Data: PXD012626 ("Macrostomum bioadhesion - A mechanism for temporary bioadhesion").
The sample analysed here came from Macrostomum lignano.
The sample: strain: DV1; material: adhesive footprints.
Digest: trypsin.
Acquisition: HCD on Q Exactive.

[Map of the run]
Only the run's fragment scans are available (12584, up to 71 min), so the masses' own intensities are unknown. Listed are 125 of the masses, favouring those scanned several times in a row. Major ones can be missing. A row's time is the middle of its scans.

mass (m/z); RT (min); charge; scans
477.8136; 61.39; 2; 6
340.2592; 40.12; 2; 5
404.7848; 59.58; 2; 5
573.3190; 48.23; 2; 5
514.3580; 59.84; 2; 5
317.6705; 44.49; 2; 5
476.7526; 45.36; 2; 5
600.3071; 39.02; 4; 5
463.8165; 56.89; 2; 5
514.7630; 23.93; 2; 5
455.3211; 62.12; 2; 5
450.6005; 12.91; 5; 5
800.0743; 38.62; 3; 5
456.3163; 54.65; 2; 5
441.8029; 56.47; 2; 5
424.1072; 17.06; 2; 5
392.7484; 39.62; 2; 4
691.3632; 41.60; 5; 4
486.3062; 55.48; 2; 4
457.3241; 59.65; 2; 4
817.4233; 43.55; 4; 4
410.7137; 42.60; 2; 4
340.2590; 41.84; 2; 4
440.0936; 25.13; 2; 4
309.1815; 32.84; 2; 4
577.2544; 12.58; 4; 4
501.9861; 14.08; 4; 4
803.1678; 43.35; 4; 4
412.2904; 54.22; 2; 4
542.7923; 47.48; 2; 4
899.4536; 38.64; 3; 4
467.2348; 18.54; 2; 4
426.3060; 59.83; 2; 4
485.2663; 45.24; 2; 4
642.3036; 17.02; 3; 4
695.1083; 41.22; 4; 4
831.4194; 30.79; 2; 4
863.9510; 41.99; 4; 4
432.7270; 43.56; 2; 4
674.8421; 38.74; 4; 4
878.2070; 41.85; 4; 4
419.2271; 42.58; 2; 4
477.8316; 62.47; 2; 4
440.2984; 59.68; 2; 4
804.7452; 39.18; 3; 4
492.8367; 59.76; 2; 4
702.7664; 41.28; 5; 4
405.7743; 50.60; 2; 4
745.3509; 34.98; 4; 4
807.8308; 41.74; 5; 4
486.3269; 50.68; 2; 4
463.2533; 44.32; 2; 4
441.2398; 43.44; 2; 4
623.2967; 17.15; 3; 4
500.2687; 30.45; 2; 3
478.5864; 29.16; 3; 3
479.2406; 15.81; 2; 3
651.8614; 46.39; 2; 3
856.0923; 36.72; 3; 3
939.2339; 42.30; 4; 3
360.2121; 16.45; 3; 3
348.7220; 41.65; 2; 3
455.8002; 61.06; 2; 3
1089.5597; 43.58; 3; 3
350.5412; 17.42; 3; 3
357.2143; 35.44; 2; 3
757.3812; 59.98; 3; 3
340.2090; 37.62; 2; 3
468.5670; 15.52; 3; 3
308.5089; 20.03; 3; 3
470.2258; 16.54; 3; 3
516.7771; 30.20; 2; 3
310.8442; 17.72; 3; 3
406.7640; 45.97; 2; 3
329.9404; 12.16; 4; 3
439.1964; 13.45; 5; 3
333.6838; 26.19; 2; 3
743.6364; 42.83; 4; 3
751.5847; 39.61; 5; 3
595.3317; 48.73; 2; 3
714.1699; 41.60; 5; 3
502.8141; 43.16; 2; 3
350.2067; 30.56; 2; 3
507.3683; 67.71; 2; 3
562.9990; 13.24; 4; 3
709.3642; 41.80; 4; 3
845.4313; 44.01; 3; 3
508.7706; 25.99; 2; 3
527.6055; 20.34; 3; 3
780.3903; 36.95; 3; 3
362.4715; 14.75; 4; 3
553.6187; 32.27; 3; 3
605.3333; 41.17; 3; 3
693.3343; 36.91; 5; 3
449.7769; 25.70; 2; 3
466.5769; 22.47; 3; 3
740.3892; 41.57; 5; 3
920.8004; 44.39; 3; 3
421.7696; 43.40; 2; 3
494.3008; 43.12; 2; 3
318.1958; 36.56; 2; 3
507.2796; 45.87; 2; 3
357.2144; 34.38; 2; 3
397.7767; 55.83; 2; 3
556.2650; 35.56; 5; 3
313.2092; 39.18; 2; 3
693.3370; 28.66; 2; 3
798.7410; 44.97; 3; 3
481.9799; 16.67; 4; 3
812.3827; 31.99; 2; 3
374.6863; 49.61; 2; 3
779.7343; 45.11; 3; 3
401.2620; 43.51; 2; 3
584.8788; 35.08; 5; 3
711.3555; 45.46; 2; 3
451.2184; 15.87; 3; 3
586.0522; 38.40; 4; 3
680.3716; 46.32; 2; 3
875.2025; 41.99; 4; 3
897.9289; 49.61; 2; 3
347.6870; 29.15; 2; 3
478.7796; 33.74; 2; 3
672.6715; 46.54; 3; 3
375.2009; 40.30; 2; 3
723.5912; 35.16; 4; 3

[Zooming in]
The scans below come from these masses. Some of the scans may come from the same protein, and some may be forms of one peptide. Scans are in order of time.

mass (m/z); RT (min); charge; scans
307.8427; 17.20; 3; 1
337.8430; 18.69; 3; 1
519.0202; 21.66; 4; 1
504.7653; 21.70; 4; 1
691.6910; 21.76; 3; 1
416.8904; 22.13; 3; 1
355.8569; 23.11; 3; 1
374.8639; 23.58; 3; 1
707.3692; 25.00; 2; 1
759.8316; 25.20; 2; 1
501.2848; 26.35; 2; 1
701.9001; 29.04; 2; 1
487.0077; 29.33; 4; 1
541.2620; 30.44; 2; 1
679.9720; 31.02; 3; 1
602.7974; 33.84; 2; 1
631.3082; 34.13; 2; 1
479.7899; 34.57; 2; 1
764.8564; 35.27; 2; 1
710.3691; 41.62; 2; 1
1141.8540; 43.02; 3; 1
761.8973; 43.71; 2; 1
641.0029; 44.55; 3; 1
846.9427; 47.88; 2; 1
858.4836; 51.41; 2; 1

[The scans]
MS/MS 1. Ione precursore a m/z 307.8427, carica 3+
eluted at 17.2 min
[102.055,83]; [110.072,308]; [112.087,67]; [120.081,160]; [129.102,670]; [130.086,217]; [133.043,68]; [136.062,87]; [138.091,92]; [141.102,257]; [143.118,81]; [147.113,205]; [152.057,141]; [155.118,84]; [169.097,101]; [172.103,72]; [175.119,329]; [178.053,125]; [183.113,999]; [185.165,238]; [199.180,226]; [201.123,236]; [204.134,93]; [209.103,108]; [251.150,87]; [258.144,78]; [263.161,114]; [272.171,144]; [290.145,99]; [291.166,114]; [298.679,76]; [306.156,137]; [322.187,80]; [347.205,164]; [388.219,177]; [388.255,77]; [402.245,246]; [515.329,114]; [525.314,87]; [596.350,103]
Sequence: EVPAHLQK, probability 99%
Source protein: Otopetrin-2 (A0A1I8JCB4)
Assignments: 102.06 a1 | 110.07 imm(H) | 129.10 y1-H2O | 130.09 y1-NH3 | 138.09 y2^2 | 147.11 y1 | 201.12 a2 | 258.14 y2-NH3 | 263.16 y4^2 | 298.68 y5^2 | 306.16 internal-PAH | 322.19 internal-AHL | 347.21 y6^2 | 388.26 y3 | 525.31 y4 | 596.35 y5

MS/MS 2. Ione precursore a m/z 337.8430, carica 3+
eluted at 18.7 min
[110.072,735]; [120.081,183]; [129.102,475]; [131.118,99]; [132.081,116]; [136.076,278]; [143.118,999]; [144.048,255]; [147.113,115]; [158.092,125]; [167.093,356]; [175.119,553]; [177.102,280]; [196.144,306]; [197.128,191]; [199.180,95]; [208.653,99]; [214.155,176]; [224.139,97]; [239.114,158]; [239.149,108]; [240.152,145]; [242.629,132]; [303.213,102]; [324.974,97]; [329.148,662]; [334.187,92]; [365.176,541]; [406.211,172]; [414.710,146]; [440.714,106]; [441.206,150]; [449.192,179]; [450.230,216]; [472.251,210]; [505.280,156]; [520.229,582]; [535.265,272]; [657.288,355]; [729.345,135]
Sequence: IQIHANC(cam)R, probability 98%
Source protein: DUF667 domain-containing protein (A0A1I8JAC2)
Assignments: 110.07 imm(H) | 158.09 y1-NH3 | 175.12 y1 | 214.16 a2 | 224.14 b2-H2O | 329.15 y5^2 | 441.21 y7-NH3^2 | 449.19 y3 | 520.23 y4 | 657.29 y5

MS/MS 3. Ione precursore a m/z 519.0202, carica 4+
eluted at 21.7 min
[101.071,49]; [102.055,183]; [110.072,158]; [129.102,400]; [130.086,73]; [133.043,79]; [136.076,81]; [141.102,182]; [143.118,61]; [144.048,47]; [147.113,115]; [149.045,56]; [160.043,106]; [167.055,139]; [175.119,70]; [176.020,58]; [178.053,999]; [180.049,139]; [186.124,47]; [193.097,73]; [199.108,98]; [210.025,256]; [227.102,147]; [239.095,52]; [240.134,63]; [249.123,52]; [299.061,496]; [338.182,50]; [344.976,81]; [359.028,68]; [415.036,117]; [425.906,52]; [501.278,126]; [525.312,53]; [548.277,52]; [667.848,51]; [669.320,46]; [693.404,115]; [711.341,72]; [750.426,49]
Sequence: (cam)-KPEEGAEPEKEVPAHLQK, probability 25% / K(cam)PEEGAEPEKEVPAHLQK, probability 5%
Source protein: Otopetrin-2 (A0A1I8JCB4), if the peptide is right
Assignments for the first candidate: 101.07 imm(Q) | 102.06 imm(E) | 110.07 imm(H) | 129.10 y1-H2O | 130.09 y1-NH3 | 147.11 y1 | 186.12 b1 | 425.91 y11^3 | 525.31 y4 | 669.32 b6 | 693.40 y6

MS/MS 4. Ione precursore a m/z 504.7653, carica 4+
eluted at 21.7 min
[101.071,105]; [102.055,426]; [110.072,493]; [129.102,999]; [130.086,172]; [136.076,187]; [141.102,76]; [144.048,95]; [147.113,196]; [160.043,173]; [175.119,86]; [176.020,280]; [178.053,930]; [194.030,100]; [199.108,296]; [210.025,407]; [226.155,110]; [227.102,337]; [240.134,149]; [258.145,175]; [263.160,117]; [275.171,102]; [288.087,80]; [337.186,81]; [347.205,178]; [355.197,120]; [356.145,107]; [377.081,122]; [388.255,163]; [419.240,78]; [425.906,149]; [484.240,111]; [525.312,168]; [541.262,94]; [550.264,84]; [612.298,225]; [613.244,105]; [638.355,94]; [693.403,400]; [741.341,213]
Relative to scan 1, this peptide measures about 1094.53 Da heavier. The peaks in common include that scan's y1, y3, y4, y4^2 and y6^2.
Sequence: KPEEGAEPEKEVPAHLQK, probability 99%
Source protein: Otopetrin-2 (A0A1I8JCB4)
Assignments: 101.07 imm(Q) | 102.06 imm(E) | 110.07 imm(H) | 129.10 y1-H2O | 130.09 y1-NH3 | 147.11 y1 | 226.16 b2 | 258.15 y2-NH3 | 263.16 y4^2 | 275.17 y2 | 337.19 b3-H2O | 347.21 y6^2 | 355.20 b3 | 356.15 internal-PEE | 388.26 y3 | 419.24 internal-PAHL | 425.91 y11^3 | 484.24 b4 | 525.31 y4 | 541.26 b5 | 612.30 b6 | 613.24 internal-PEEGAE | 638.36 y11^2 | 693.40 y6 | 741.34 b7

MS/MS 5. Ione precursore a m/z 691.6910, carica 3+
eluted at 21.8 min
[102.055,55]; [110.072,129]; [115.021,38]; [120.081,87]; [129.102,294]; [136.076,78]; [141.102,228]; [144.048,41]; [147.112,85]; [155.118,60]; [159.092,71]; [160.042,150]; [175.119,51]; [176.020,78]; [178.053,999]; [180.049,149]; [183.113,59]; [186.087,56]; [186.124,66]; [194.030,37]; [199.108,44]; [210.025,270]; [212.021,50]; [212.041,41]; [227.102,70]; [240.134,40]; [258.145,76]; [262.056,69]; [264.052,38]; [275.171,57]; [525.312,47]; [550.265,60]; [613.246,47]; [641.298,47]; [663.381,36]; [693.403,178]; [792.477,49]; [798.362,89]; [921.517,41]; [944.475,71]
Sequence: (cam)-KPEEGAEPEKEVPAHLQK, probability 35%
Source protein: Otopetrin-2 (A0A1I8JCB4), if the peptide is right
Assignments: 102.06 imm(E) | 110.07 imm(H) | 129.10 y1-H2O | 147.11 y1 | 186.12 b1 | 258.15 y2-NH3 | 275.17 y2 | 525.31 y4 | 613.25 internal-PEEGAE | 641.30 b11^2 | 693.40 y6 | 792.48 y7 | 798.36 b7 | 921.52 y8 | 944.48 y17^2

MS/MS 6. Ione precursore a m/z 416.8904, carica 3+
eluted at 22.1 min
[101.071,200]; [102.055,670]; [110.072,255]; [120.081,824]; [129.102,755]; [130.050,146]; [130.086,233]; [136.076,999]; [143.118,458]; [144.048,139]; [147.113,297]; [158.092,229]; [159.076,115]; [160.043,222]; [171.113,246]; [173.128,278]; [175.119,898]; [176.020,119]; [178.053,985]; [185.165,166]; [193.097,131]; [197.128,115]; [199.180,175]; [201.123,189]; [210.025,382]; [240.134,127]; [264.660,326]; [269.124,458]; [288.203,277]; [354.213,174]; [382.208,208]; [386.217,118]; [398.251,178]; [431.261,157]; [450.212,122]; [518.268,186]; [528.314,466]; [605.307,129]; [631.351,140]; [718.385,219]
Sequence: KQFSTEPGNLK, probability 90%
Source protein: Large ribosomal subunit protein eL28 (BOX15_Mlig017654g1, A0A267FQU9)
Assignments: 101.07 imm(Q) | 102.06 imm(E) | 120.08 b2-H2O^2 | 129.10 y1-H2O | 130.09 y1-NH3 | 147.11 y1 | 240.13 b2-NH3 | 264.66 y5^2 | 269.12 internal-PGN | 382.21 internal-PGNL | 386.22 b3-H2O | 431.26 y4 | 528.31 y5

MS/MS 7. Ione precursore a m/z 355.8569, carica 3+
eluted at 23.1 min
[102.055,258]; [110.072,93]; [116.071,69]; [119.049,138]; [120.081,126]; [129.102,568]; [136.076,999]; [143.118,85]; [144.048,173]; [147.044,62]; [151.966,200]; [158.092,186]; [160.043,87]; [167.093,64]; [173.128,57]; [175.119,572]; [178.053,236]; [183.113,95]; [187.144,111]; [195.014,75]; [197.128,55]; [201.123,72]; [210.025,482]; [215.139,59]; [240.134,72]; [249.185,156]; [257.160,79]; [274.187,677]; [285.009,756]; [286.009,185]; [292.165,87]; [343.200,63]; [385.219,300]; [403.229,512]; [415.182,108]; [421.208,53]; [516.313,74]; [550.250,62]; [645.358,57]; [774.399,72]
Sequence: YKEELEVR, probability 99%
Source protein: Uncharacterized protein (BOX15_Mlig000986g19, A0A267FTQ5)
Assignments: 102.06 imm(E) | 136.08 imm(Y) | 158.09 y1-NH3 | 175.12 y1 | 257.16 y2-NH3 | 274.19 y2 | 292.17 b2 | 385.22 y3-H2O | 403.23 y3 | 421.21 b3 | 516.31 y4 | 550.25 b4 | 645.36 y5 | 774.40 y6

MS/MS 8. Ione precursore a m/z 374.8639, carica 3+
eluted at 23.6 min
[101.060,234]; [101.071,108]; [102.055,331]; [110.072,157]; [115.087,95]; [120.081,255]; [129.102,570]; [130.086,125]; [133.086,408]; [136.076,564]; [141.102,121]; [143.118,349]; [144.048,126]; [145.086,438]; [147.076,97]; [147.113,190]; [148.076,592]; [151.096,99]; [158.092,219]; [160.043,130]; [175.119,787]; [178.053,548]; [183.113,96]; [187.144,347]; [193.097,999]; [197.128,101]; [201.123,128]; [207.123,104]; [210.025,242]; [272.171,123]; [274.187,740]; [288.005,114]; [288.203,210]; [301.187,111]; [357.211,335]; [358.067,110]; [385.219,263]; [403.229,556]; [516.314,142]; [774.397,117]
Against scan 7, the neutral mass is about 57.02 Da heavier. The peaks in common include that scan's y1, y2, y3, y4 and y6.
Sequence: (cam)-YKEELEVR, probability 70%
Source protein: Uncharacterized protein (BOX15_Mlig000986g19, A0A267FTQ5), if the peptide is right
Assignments: 102.06 imm(E) | 136.08 imm(Y) | 158.09 y1-NH3 | 175.12 y1 | 193.10 a1 | 274.19 y2 | 385.22 y3-H2O | 403.23 y3 | 516.31 y4 | 774.40 y6

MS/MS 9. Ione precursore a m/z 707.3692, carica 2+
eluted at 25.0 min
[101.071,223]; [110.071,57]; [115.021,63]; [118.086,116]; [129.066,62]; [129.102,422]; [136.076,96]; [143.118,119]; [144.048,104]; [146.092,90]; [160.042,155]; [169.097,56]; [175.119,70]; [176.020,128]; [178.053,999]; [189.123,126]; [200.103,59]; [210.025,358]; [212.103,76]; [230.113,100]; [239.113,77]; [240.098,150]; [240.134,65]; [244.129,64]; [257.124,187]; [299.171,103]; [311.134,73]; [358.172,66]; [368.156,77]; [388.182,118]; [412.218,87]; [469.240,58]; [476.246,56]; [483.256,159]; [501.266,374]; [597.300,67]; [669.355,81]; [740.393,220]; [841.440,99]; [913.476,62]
Sequence: SGDKLPAATQQQAV, probability 99%
Source protein: DUF667 domain-containing protein (A0A1I8JAC2)
Assignments: 101.07 imm(Q) | 118.09 y1 | 189.12 y2 | 240.13 internal-PAA | 244.13 internal-AAT | 299.17 y3-H2O | 358.17 internal-TQQ | 388.18 b4 | 412.22 b9-H2O^2 | 469.24 internal-PAATQ | 476.25 b10-H2O^2 | 483.26 b5-H2O | 501.27 b5 | 597.30 internal-PAATQQ | 669.36 b7 | 740.39 b8 | 841.44 b9 | 913.48 y9

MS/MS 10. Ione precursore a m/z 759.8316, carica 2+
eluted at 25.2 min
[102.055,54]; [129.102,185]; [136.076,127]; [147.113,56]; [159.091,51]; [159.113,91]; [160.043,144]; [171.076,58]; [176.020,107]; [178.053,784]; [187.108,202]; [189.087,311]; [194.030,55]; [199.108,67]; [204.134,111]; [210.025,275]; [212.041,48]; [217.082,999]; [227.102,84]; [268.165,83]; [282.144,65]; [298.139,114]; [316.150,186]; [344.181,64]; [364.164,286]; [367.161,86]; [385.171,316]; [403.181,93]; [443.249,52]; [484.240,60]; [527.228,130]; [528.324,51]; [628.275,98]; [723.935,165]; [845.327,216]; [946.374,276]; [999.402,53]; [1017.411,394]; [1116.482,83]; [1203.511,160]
Sequence: SEVSVATGC(cam)TYC(cam)GK, probability 99%
Source protein: UPAR/Ly6 domain-containing protein (BOX15_Mlig008601g1, A0A267DRH2)
Assignments: 102.06 imm(E) | 129.10 y1-H2O | 136.08 imm(Y) | 147.11 y1 | 187.11 y2-NH3 | 189.09 a2 | 204.13 y2 | 217.08 b2 | 298.14 b3-H2O | 316.15 b3 | 364.16 y3 | 385.17 b4-H2O | 403.18 b4 | 484.24 b5-H2O | 527.23 y4 | 628.28 y5 | 845.33 y7 | 946.37 y8 | 999.40 y9-H2O | 1017.41 y9 | 1116.48 y10 | 1203.51 y11

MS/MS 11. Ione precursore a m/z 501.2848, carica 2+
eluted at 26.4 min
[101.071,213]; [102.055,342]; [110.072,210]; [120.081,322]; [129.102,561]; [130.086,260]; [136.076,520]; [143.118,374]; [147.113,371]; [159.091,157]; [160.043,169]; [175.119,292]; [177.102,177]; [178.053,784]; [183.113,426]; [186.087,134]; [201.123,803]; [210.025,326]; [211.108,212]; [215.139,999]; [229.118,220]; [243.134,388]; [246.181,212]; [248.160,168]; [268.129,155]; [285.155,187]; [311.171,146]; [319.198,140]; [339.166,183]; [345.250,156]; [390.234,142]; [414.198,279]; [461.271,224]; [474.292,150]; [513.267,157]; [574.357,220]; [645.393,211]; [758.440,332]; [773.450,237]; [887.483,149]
Sequence: EVGAALAAATK, probability 99%
Source protein: 3-hydroxyacyl-CoA dehydrogenase type-2 (A0A1I8GUQ5)
Assignments: 102.06 a1 | 129.10 y1-H2O | 130.09 y1-NH3 | 147.11 y1 | 201.12 a2 | 211.11 b2-H2O | 229.12 b2 | 248.16 y2 | 268.13 b3-H2O | 319.20 y3 | 339.17 b4-H2O | 390.23 y4 | 461.27 y5 | 574.36 y6 | 645.39 y7 | 773.45 y9

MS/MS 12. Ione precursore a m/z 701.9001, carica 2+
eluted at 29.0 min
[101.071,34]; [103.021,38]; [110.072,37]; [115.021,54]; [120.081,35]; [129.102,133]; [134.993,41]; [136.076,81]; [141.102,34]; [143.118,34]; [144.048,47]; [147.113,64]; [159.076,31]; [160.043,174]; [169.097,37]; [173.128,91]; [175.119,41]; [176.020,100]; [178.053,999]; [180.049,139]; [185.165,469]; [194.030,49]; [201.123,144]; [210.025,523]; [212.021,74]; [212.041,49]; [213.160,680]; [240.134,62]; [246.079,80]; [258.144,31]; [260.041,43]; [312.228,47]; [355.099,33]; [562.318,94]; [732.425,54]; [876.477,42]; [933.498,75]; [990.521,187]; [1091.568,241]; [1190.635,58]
Sequence: VLVTGGGSGLGSATVK, probability 99%
Source protein: 3-hydroxyacyl-CoA dehydrogenase type-2 (A0A1I8GUQ5)
Assignments: 129.10 y1-H2O | 147.11 y1 | 185.17 a2 | 213.16 b2 | 240.13 internal-VTG-H2O | 258.14 internal-VTG | 312.23 b3 | 562.32 y6 | 732.43 y8 | 876.48 y10 | 933.50 y11 | 990.52 y12 | 1091.57 y13 | 1190.64 y14

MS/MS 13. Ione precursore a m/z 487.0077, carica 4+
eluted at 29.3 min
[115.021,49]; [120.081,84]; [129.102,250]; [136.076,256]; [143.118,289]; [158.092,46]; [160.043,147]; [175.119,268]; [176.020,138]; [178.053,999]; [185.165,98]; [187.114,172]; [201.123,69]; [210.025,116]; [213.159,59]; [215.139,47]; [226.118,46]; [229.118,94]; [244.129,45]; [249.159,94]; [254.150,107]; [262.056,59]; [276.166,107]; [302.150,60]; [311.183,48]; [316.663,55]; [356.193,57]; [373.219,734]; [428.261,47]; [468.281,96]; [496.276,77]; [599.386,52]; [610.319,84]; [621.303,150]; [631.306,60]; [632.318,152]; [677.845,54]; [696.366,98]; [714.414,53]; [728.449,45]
Sequence: unknown

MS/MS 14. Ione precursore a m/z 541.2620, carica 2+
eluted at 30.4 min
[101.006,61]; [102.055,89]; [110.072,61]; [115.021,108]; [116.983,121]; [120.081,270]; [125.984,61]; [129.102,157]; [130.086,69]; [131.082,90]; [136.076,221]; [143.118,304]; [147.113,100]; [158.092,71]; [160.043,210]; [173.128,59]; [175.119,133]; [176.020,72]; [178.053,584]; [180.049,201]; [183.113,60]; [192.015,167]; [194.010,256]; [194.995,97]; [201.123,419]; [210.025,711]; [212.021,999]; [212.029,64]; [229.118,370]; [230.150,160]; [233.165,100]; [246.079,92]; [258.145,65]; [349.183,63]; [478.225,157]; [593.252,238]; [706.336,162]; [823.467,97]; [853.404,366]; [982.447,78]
Sequence: VEFLDESSR, probability 50% / VEFIDESSR, probability 50%
Source protein: Small ribosomal subunit protein eS28 (BOX15_Mlig002195g1, A0A267FGU5)
Assignments for the first candidate: 102.06 imm(E) | 120.08 imm(F) | 158.09 y1-NH3 | 175.12 y1 | 201.12 a2 | 229.12 b2 | 349.18 y3 | 478.23 y4 | 593.25 y5 | 706.34 y6 | 853.40 y7 | 982.45 y8

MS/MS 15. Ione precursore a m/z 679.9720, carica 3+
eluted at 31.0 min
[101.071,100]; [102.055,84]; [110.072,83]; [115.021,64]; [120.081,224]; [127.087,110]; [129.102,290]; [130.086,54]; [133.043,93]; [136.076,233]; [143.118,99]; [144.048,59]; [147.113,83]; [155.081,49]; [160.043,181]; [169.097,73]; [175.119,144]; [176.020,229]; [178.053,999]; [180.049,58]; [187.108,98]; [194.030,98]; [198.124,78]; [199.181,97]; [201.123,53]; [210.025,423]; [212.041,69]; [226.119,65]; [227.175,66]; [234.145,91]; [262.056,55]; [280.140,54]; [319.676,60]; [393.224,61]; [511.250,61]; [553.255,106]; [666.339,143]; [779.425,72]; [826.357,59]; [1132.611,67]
Sequence: AAHLC(cam)ILASDC(cam)DEANYSK, probability 99%
Source protein: Uncharacterized protein (BOX15_Mlig011213g1, A0A267F9R6)
Assignments: 102.06 imm(E) | 110.07 imm(H) | 129.10 y1-H2O | 130.09 y1-NH3 | 133.04 imm(C(cam)) | 136.08 imm(Y) | 147.11 y1 | 234.15 y2 | 280.14 b3 | 393.22 b4 | 511.25 y4 | 553.26 b5 | 666.34 b6 | 779.43 b7 | 826.36 y7

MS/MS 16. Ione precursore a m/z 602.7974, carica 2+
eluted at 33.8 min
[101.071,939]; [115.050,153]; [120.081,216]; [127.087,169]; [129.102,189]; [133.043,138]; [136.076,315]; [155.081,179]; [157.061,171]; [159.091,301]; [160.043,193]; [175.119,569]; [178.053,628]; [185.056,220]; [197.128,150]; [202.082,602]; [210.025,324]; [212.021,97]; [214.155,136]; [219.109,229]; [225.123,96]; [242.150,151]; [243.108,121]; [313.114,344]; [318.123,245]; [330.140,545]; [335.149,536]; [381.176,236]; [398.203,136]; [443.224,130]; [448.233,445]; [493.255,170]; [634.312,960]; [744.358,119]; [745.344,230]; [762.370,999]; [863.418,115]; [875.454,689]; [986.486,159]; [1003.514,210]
Sequence: SNQLQWIC(cam)R, probability 99%
Source protein: Uncharacterized protein (BOX15_Mlig010735g2, A0A267H4Y3)
Assignments: 101.07 imm(Q) | 133.04 imm(C(cam)) | 159.09 imm(W) | 175.12 y1 | 185.06 b2-NH3 | 202.08 b2 | 214.16 internal-QL-CO | 242.15 internal-QL | 243.11 internal-NQ | 313.11 b3-NH3 | 318.12 y2-NH3 | 330.14 b3 | 335.15 y2 | 443.22 b4 | 448.23 y3 | 634.31 y4 | 745.34 y5-NH3 | 762.37 y5 | 875.45 y6 | 986.49 y7-NH3 | 1003.51 y7

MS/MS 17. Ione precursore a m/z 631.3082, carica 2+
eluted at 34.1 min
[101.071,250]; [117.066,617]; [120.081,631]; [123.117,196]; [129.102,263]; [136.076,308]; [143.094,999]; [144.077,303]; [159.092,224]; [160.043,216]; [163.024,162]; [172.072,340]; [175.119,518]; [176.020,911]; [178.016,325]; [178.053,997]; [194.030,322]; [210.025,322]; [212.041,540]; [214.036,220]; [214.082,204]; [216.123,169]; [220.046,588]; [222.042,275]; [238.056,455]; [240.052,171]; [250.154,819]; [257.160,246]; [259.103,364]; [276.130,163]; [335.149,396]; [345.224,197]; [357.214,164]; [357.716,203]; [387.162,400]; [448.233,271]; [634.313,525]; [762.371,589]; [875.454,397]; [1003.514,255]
Against scan 16, this peptide measures about 57.02 Da heavier. Shared peaks include scan 16's y1, y2, y3, y4, y5, y6 and y7. Moved by the same mass: scan 16's b2 to 259.10, b3 to 387.16.
Sequence: (cam)-SNQLQWIC(cam)R, probability 70%
Source protein: Uncharacterized protein (BOX15_Mlig010735g2, A0A267H4Y3), if the peptide is right
Assignments: 101.07 imm(Q) | 117.07 a1 | 159.09 imm(W) | 175.12 y1 | 259.10 b2 | 335.15 y2 | 387.16 b3 | 448.23 y3 | 634.31 y4 | 762.37 y5 | 875.45 y6 | 1003.51 y7

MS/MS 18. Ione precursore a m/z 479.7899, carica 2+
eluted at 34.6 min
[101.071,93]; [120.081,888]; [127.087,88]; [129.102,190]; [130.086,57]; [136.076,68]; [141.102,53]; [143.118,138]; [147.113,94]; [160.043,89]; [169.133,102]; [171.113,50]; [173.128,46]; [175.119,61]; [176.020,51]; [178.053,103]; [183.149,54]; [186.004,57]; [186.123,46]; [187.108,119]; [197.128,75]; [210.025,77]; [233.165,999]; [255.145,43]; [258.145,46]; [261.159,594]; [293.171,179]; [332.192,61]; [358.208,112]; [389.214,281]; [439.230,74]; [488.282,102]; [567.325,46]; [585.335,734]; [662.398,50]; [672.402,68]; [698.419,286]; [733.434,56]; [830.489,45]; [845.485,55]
Sequence: LFLPVGGQK, probability 99%
Source protein: DUF667 domain-containing protein (A0A1I8JAC2)
Assignments: 101.07 imm(Q) | 120.08 imm(F) | 129.10 y1-H2O | 130.09 y1-NH3 | 147.11 y1 | 169.13 internal-PV-CO | 197.13 internal-PV | 233.17 a2 | 258.15 y2-NH3 | 261.16 b2 | 293.17 y6^2 | 332.19 y3 | 389.21 y4 | 439.23 internal-PVGGQ | 488.28 y5 | 585.34 y6 | 698.42 y7 | 845.49 y8

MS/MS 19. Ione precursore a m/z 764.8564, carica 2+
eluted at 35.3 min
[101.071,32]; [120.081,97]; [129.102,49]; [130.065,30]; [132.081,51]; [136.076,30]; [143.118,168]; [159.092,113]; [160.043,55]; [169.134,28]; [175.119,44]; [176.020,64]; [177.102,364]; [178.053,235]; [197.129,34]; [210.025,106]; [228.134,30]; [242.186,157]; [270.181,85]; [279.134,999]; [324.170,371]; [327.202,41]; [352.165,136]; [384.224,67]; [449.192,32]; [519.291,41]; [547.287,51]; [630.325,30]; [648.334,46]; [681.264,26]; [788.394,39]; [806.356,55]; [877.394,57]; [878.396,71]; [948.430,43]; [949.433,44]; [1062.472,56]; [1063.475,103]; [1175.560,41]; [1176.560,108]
Sequence: not identified

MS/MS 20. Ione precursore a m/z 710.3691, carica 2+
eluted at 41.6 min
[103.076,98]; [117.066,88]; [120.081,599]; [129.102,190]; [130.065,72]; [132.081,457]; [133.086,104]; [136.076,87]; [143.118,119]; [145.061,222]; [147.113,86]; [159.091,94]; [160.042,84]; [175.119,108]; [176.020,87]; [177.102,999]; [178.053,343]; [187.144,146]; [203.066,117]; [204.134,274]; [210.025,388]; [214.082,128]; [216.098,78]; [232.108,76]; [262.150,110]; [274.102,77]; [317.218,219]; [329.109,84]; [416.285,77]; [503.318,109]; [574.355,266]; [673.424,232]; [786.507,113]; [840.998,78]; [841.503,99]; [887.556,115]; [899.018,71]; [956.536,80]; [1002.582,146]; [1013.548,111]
Sequence: GSSDADTLVASVLGK, probability 99%
Source protein: Uncharacterized protein (BOX15_Mlig006807g1, A0A267F6A2)
Assignments: 117.07 a2 | 129.10 y1-H2O | 145.06 b2 | 147.11 y1 | 204.13 y2 | 214.08 b3-H2O | 274.10 internal-SDA | 317.22 y3 | 329.11 b4-H2O | 416.29 y4 | 503.32 y5 | 574.36 y6 | 673.42 y7 | 786.51 y8 | 887.56 y9 | 1002.58 y10

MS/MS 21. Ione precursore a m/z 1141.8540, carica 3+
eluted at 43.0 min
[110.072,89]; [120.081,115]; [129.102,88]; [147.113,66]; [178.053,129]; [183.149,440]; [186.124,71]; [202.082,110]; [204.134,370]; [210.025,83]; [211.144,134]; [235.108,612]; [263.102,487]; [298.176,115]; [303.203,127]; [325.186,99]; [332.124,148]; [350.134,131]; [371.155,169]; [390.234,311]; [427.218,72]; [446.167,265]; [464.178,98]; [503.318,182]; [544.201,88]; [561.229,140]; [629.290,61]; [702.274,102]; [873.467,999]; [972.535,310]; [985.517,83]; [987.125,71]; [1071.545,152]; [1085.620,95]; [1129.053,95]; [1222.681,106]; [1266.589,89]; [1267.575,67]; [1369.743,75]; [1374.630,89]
Sequence: DFSNPISEC(cam)DN(deam)GDGSNTQIFHIVPGTDISVGK at M+2, probability 90%
Source protein: Otopetrin-2 (A0A1I8JCB4)
Assignments: 110.07 imm(H) | 120.08 imm(F) | 129.10 y1-H2O | 147.11 y1 | 183.15 internal-PI-CO | 186.12 y2-H2O | 202.08 internal-SN | 204.13 y2 | 211.14 internal-PI | 235.11 a2 | 263.10 b2 | 298.18 internal-PIS | 303.20 y3 | 325.19 internal-NPI | 332.12 b3-H2O | 350.13 b3 | 371.16 internal-PGTD | 390.23 y4 | 427.22 internal-PISE | 446.17 b4-H2O | 464.18 b4 | 503.32 y5 | 544.20 b5-NH3 | 561.23 b5 | 702.27 internal-PISEC(cam)D | 873.47 y9 | 972.54 y10 | 985.52 y19^2 | 1071.55 y21^2 | 1085.62 y11 | 1129.05 y22^2 | 1222.68 y12 | 1266.59 y24^2 | 1369.74 y13 | 1374.63 y26^2

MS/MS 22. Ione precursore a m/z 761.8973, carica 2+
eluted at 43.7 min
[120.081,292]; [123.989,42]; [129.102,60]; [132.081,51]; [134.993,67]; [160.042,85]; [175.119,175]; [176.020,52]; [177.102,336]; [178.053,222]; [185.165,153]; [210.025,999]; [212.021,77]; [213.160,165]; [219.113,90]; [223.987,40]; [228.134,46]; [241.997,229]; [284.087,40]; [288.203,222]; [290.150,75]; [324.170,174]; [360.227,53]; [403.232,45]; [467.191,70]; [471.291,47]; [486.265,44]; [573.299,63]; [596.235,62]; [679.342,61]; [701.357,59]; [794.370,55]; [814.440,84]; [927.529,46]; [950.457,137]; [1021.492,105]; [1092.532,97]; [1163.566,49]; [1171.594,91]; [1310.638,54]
Sequence: LVFAAAGVDFEDIR, probability 99%
Source protein: Glutathione transferase (A0A1I8H018)
Assignments: 120.08 imm(F) | 175.12 y1 | 185.17 a2 | 213.16 b2 | 228.13 internal-AGV | 288.20 y2 | 290.15 internal-FAA | 360.23 b3 | 403.23 y3 | 679.34 y5 | 794.37 y6 | 950.46 y8 | 1021.49 y9 | 1092.53 y10 | 1163.57 y11 | 1310.64 y12

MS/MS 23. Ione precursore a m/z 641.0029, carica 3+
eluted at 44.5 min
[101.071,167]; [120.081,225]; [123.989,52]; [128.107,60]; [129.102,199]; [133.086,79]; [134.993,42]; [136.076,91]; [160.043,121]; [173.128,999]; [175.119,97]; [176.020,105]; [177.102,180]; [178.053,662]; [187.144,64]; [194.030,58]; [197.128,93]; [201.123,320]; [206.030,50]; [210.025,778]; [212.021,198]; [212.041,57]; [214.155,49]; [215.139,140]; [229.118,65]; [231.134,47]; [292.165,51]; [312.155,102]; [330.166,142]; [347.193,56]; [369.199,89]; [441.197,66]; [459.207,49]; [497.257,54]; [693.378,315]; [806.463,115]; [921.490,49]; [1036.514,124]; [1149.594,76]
Sequence: TVELDTLLDDLPVQH(cam)R, probability 90%
Source protein: Gelsolin (A0A1I8GIF7)
Assignments: 101.07 imm(Q) | 173.13 a2 | 175.12 y1 | 187.14 internal-TL-CO | 197.13 internal-PV | 201.12 b2 | 215.14 internal-TL | 229.12 internal-VE | 312.16 b3-H2O | 330.17 b3 | 347.19 y5^2 | 369.20 y2 | 441.20 internal-DDLP | 459.21 internal-ELDT | 497.26 y3 | 693.38 y5 | 806.46 y6 | 921.49 y7 | 1036.51 y8 | 1149.59 y9

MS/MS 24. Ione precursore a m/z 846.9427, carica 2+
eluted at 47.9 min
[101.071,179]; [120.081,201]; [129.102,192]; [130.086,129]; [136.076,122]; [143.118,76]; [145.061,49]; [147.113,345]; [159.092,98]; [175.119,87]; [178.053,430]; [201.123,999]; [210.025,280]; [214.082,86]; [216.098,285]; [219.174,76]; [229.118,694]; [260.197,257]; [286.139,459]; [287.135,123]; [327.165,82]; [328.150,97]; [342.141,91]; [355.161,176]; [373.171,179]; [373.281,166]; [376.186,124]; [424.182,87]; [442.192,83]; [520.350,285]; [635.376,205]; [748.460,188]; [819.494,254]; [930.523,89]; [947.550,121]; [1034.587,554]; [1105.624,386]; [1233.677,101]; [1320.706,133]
Sequence: DLGSSQASQALDFLLK, probability 99%
Source protein: Uncharacterized protein (BOX15_Mlig011213g1, A0A267F9R6)
Assignments: 101.07 imm(Q) | 120.08 imm(F) | 129.10 y1-H2O | 130.09 y1-NH3 | 145.06 internal-GS | 147.11 y1 | 201.12 a2 | 216.10 internal-SQ | 229.12 b2 | 260.20 y2 | 286.14 b3 | 287.14 internal-SQA | 355.16 b4-H2O | 373.17 b4 | 373.28 y3 | 376.19 internal-LDF | 442.19 b5-H2O | 520.35 y4 | 635.38 y5 | 748.46 y6 | 819.49 y7 | 930.52 y8-NH3 | 947.55 y8 | 1034.59 y9 | 1105.62 y10 | 1233.68 y11 | 1320.71 y12

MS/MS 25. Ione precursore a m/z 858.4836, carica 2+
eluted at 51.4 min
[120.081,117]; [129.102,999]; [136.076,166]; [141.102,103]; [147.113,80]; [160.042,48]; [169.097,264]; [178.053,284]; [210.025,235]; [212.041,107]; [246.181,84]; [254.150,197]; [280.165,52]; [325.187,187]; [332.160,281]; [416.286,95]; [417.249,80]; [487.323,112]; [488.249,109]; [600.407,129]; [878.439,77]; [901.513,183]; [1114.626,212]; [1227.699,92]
Sequence: none found

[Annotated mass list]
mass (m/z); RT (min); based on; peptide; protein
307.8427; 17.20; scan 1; EVPAHLQK; Otopetrin-2 (A0A1I8JCB4)
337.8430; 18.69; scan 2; IQIHANC(cam)R; DUF667 domain-containing protein (A0A1I8JAC2)
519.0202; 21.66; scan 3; (cam)-KPEEGAEPEKEVPAHLQK (only a guess); Otopetrin-2 (A0A1I8JCB4), if the peptide is right
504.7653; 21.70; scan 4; KPEEGAEPEKEVPAHLQK; Otopetrin-2 (A0A1I8JCB4)
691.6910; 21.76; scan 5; (cam)-KPEEGAEPEKEVPAHLQK (only a guess); Otopetrin-2 (A0A1I8JCB4), if the peptide is right
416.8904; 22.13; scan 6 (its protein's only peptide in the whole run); KQFSTEPGNLK; Large ribosomal subunit protein eL28 (A0A267FQU9) (rests on one peptide)
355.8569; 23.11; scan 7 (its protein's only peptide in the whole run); YKEELEVR; Uncharacterized protein (A0A267FTQ5) (rests on one peptide)
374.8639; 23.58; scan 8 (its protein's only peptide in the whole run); (cam)-YKEELEVR (uncertain); Uncharacterized protein (A0A267FTQ5), if the peptide is right (rests on one peptide)
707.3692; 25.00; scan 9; SGDKLPAATQQQAV; DUF667 domain-containing protein (A0A1I8JAC2)
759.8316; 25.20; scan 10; SEVSVATGC(cam)TYC(cam)GK; UPAR/Ly6 domain-containing protein (A0A267DRH2)
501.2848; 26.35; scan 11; EVGAALAAATK; 3-hydroxyacyl-CoA dehydrogenase type-2 (A0A1I8GUQ5)
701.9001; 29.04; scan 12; VLVTGGGSGLGSATVK; 3-hydroxyacyl-CoA dehydrogenase type-2 (A0A1I8GUQ5)
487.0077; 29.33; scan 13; unlabelled; -
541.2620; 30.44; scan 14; VEFLDESSR (I or L uncertain); Small ribosomal subunit protein eS28 (A0A267FGU5)
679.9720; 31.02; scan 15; AAHLC(cam)ILASDC(cam)DEANYSK; Uncharacterized protein (A0A267F9R6)
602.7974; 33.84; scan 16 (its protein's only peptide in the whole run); SNQLQWIC(cam)R; Uncharacterized protein (A0A267H4Y3) (rests on one peptide)
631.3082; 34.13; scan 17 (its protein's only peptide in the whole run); (cam)-SNQLQWIC(cam)R (uncertain); Uncharacterized protein (A0A267H4Y3), if the peptide is right (rests on one peptide)
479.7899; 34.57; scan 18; LFLPVGGQK; DUF667 domain-containing protein (A0A1I8JAC2)
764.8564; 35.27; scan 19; unlabelled; -
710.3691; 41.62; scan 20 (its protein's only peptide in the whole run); GSSDADTLVASVLGK; Uncharacterized protein (A0A267F6A2) (rests on one peptide)
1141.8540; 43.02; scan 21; DFSNPISEC(cam)DN(deam)GDGSNTQIFHIVPGTDISVGK at M+2; Otopetrin-2 (A0A1I8JCB4)
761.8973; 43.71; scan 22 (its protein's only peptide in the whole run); LVFAAAGVDFEDIR; Glutathione transferase (A0A1I8H018) (rests on one peptide)
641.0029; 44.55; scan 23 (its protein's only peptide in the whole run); TVELDTLLDDLPVQH(cam)R; Gelsolin (A0A1I8GIF7) (rests on one peptide)
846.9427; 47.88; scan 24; DLGSSQASQALDFLLK; Uncharacterized protein (A0A267F9R6)
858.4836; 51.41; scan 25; unlabelled; -

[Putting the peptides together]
- Scans 1, 4 and 21: 3 peptides of Otopetrin-2 (A0A1I8JCB4). These scans cover residues 6-37 and 41-58 of its 734 residues. Scans 3 and 5 may belong here too.
- Scans 2, 9 and 18: 3 peptides of DUF667 domain-containing protein (A0A1I8JAC2). These scans cover residues 279-286 and 308-330 of its 330 residues.
- Scans 11 and 12: 2 peptides of 3-hydroxyacyl-CoA dehydrogenase type-2 (A0A1I8GUQ5). These scans cover residues 24-39 and 75-85 of its 266 residues.
- Scans 15 and 24: 2 peptides of Uncharacterized protein (BOX15_Mlig011213g1, A0A267F9R6). These scans cover residues 48-65 and 115-130 of its 134 residues.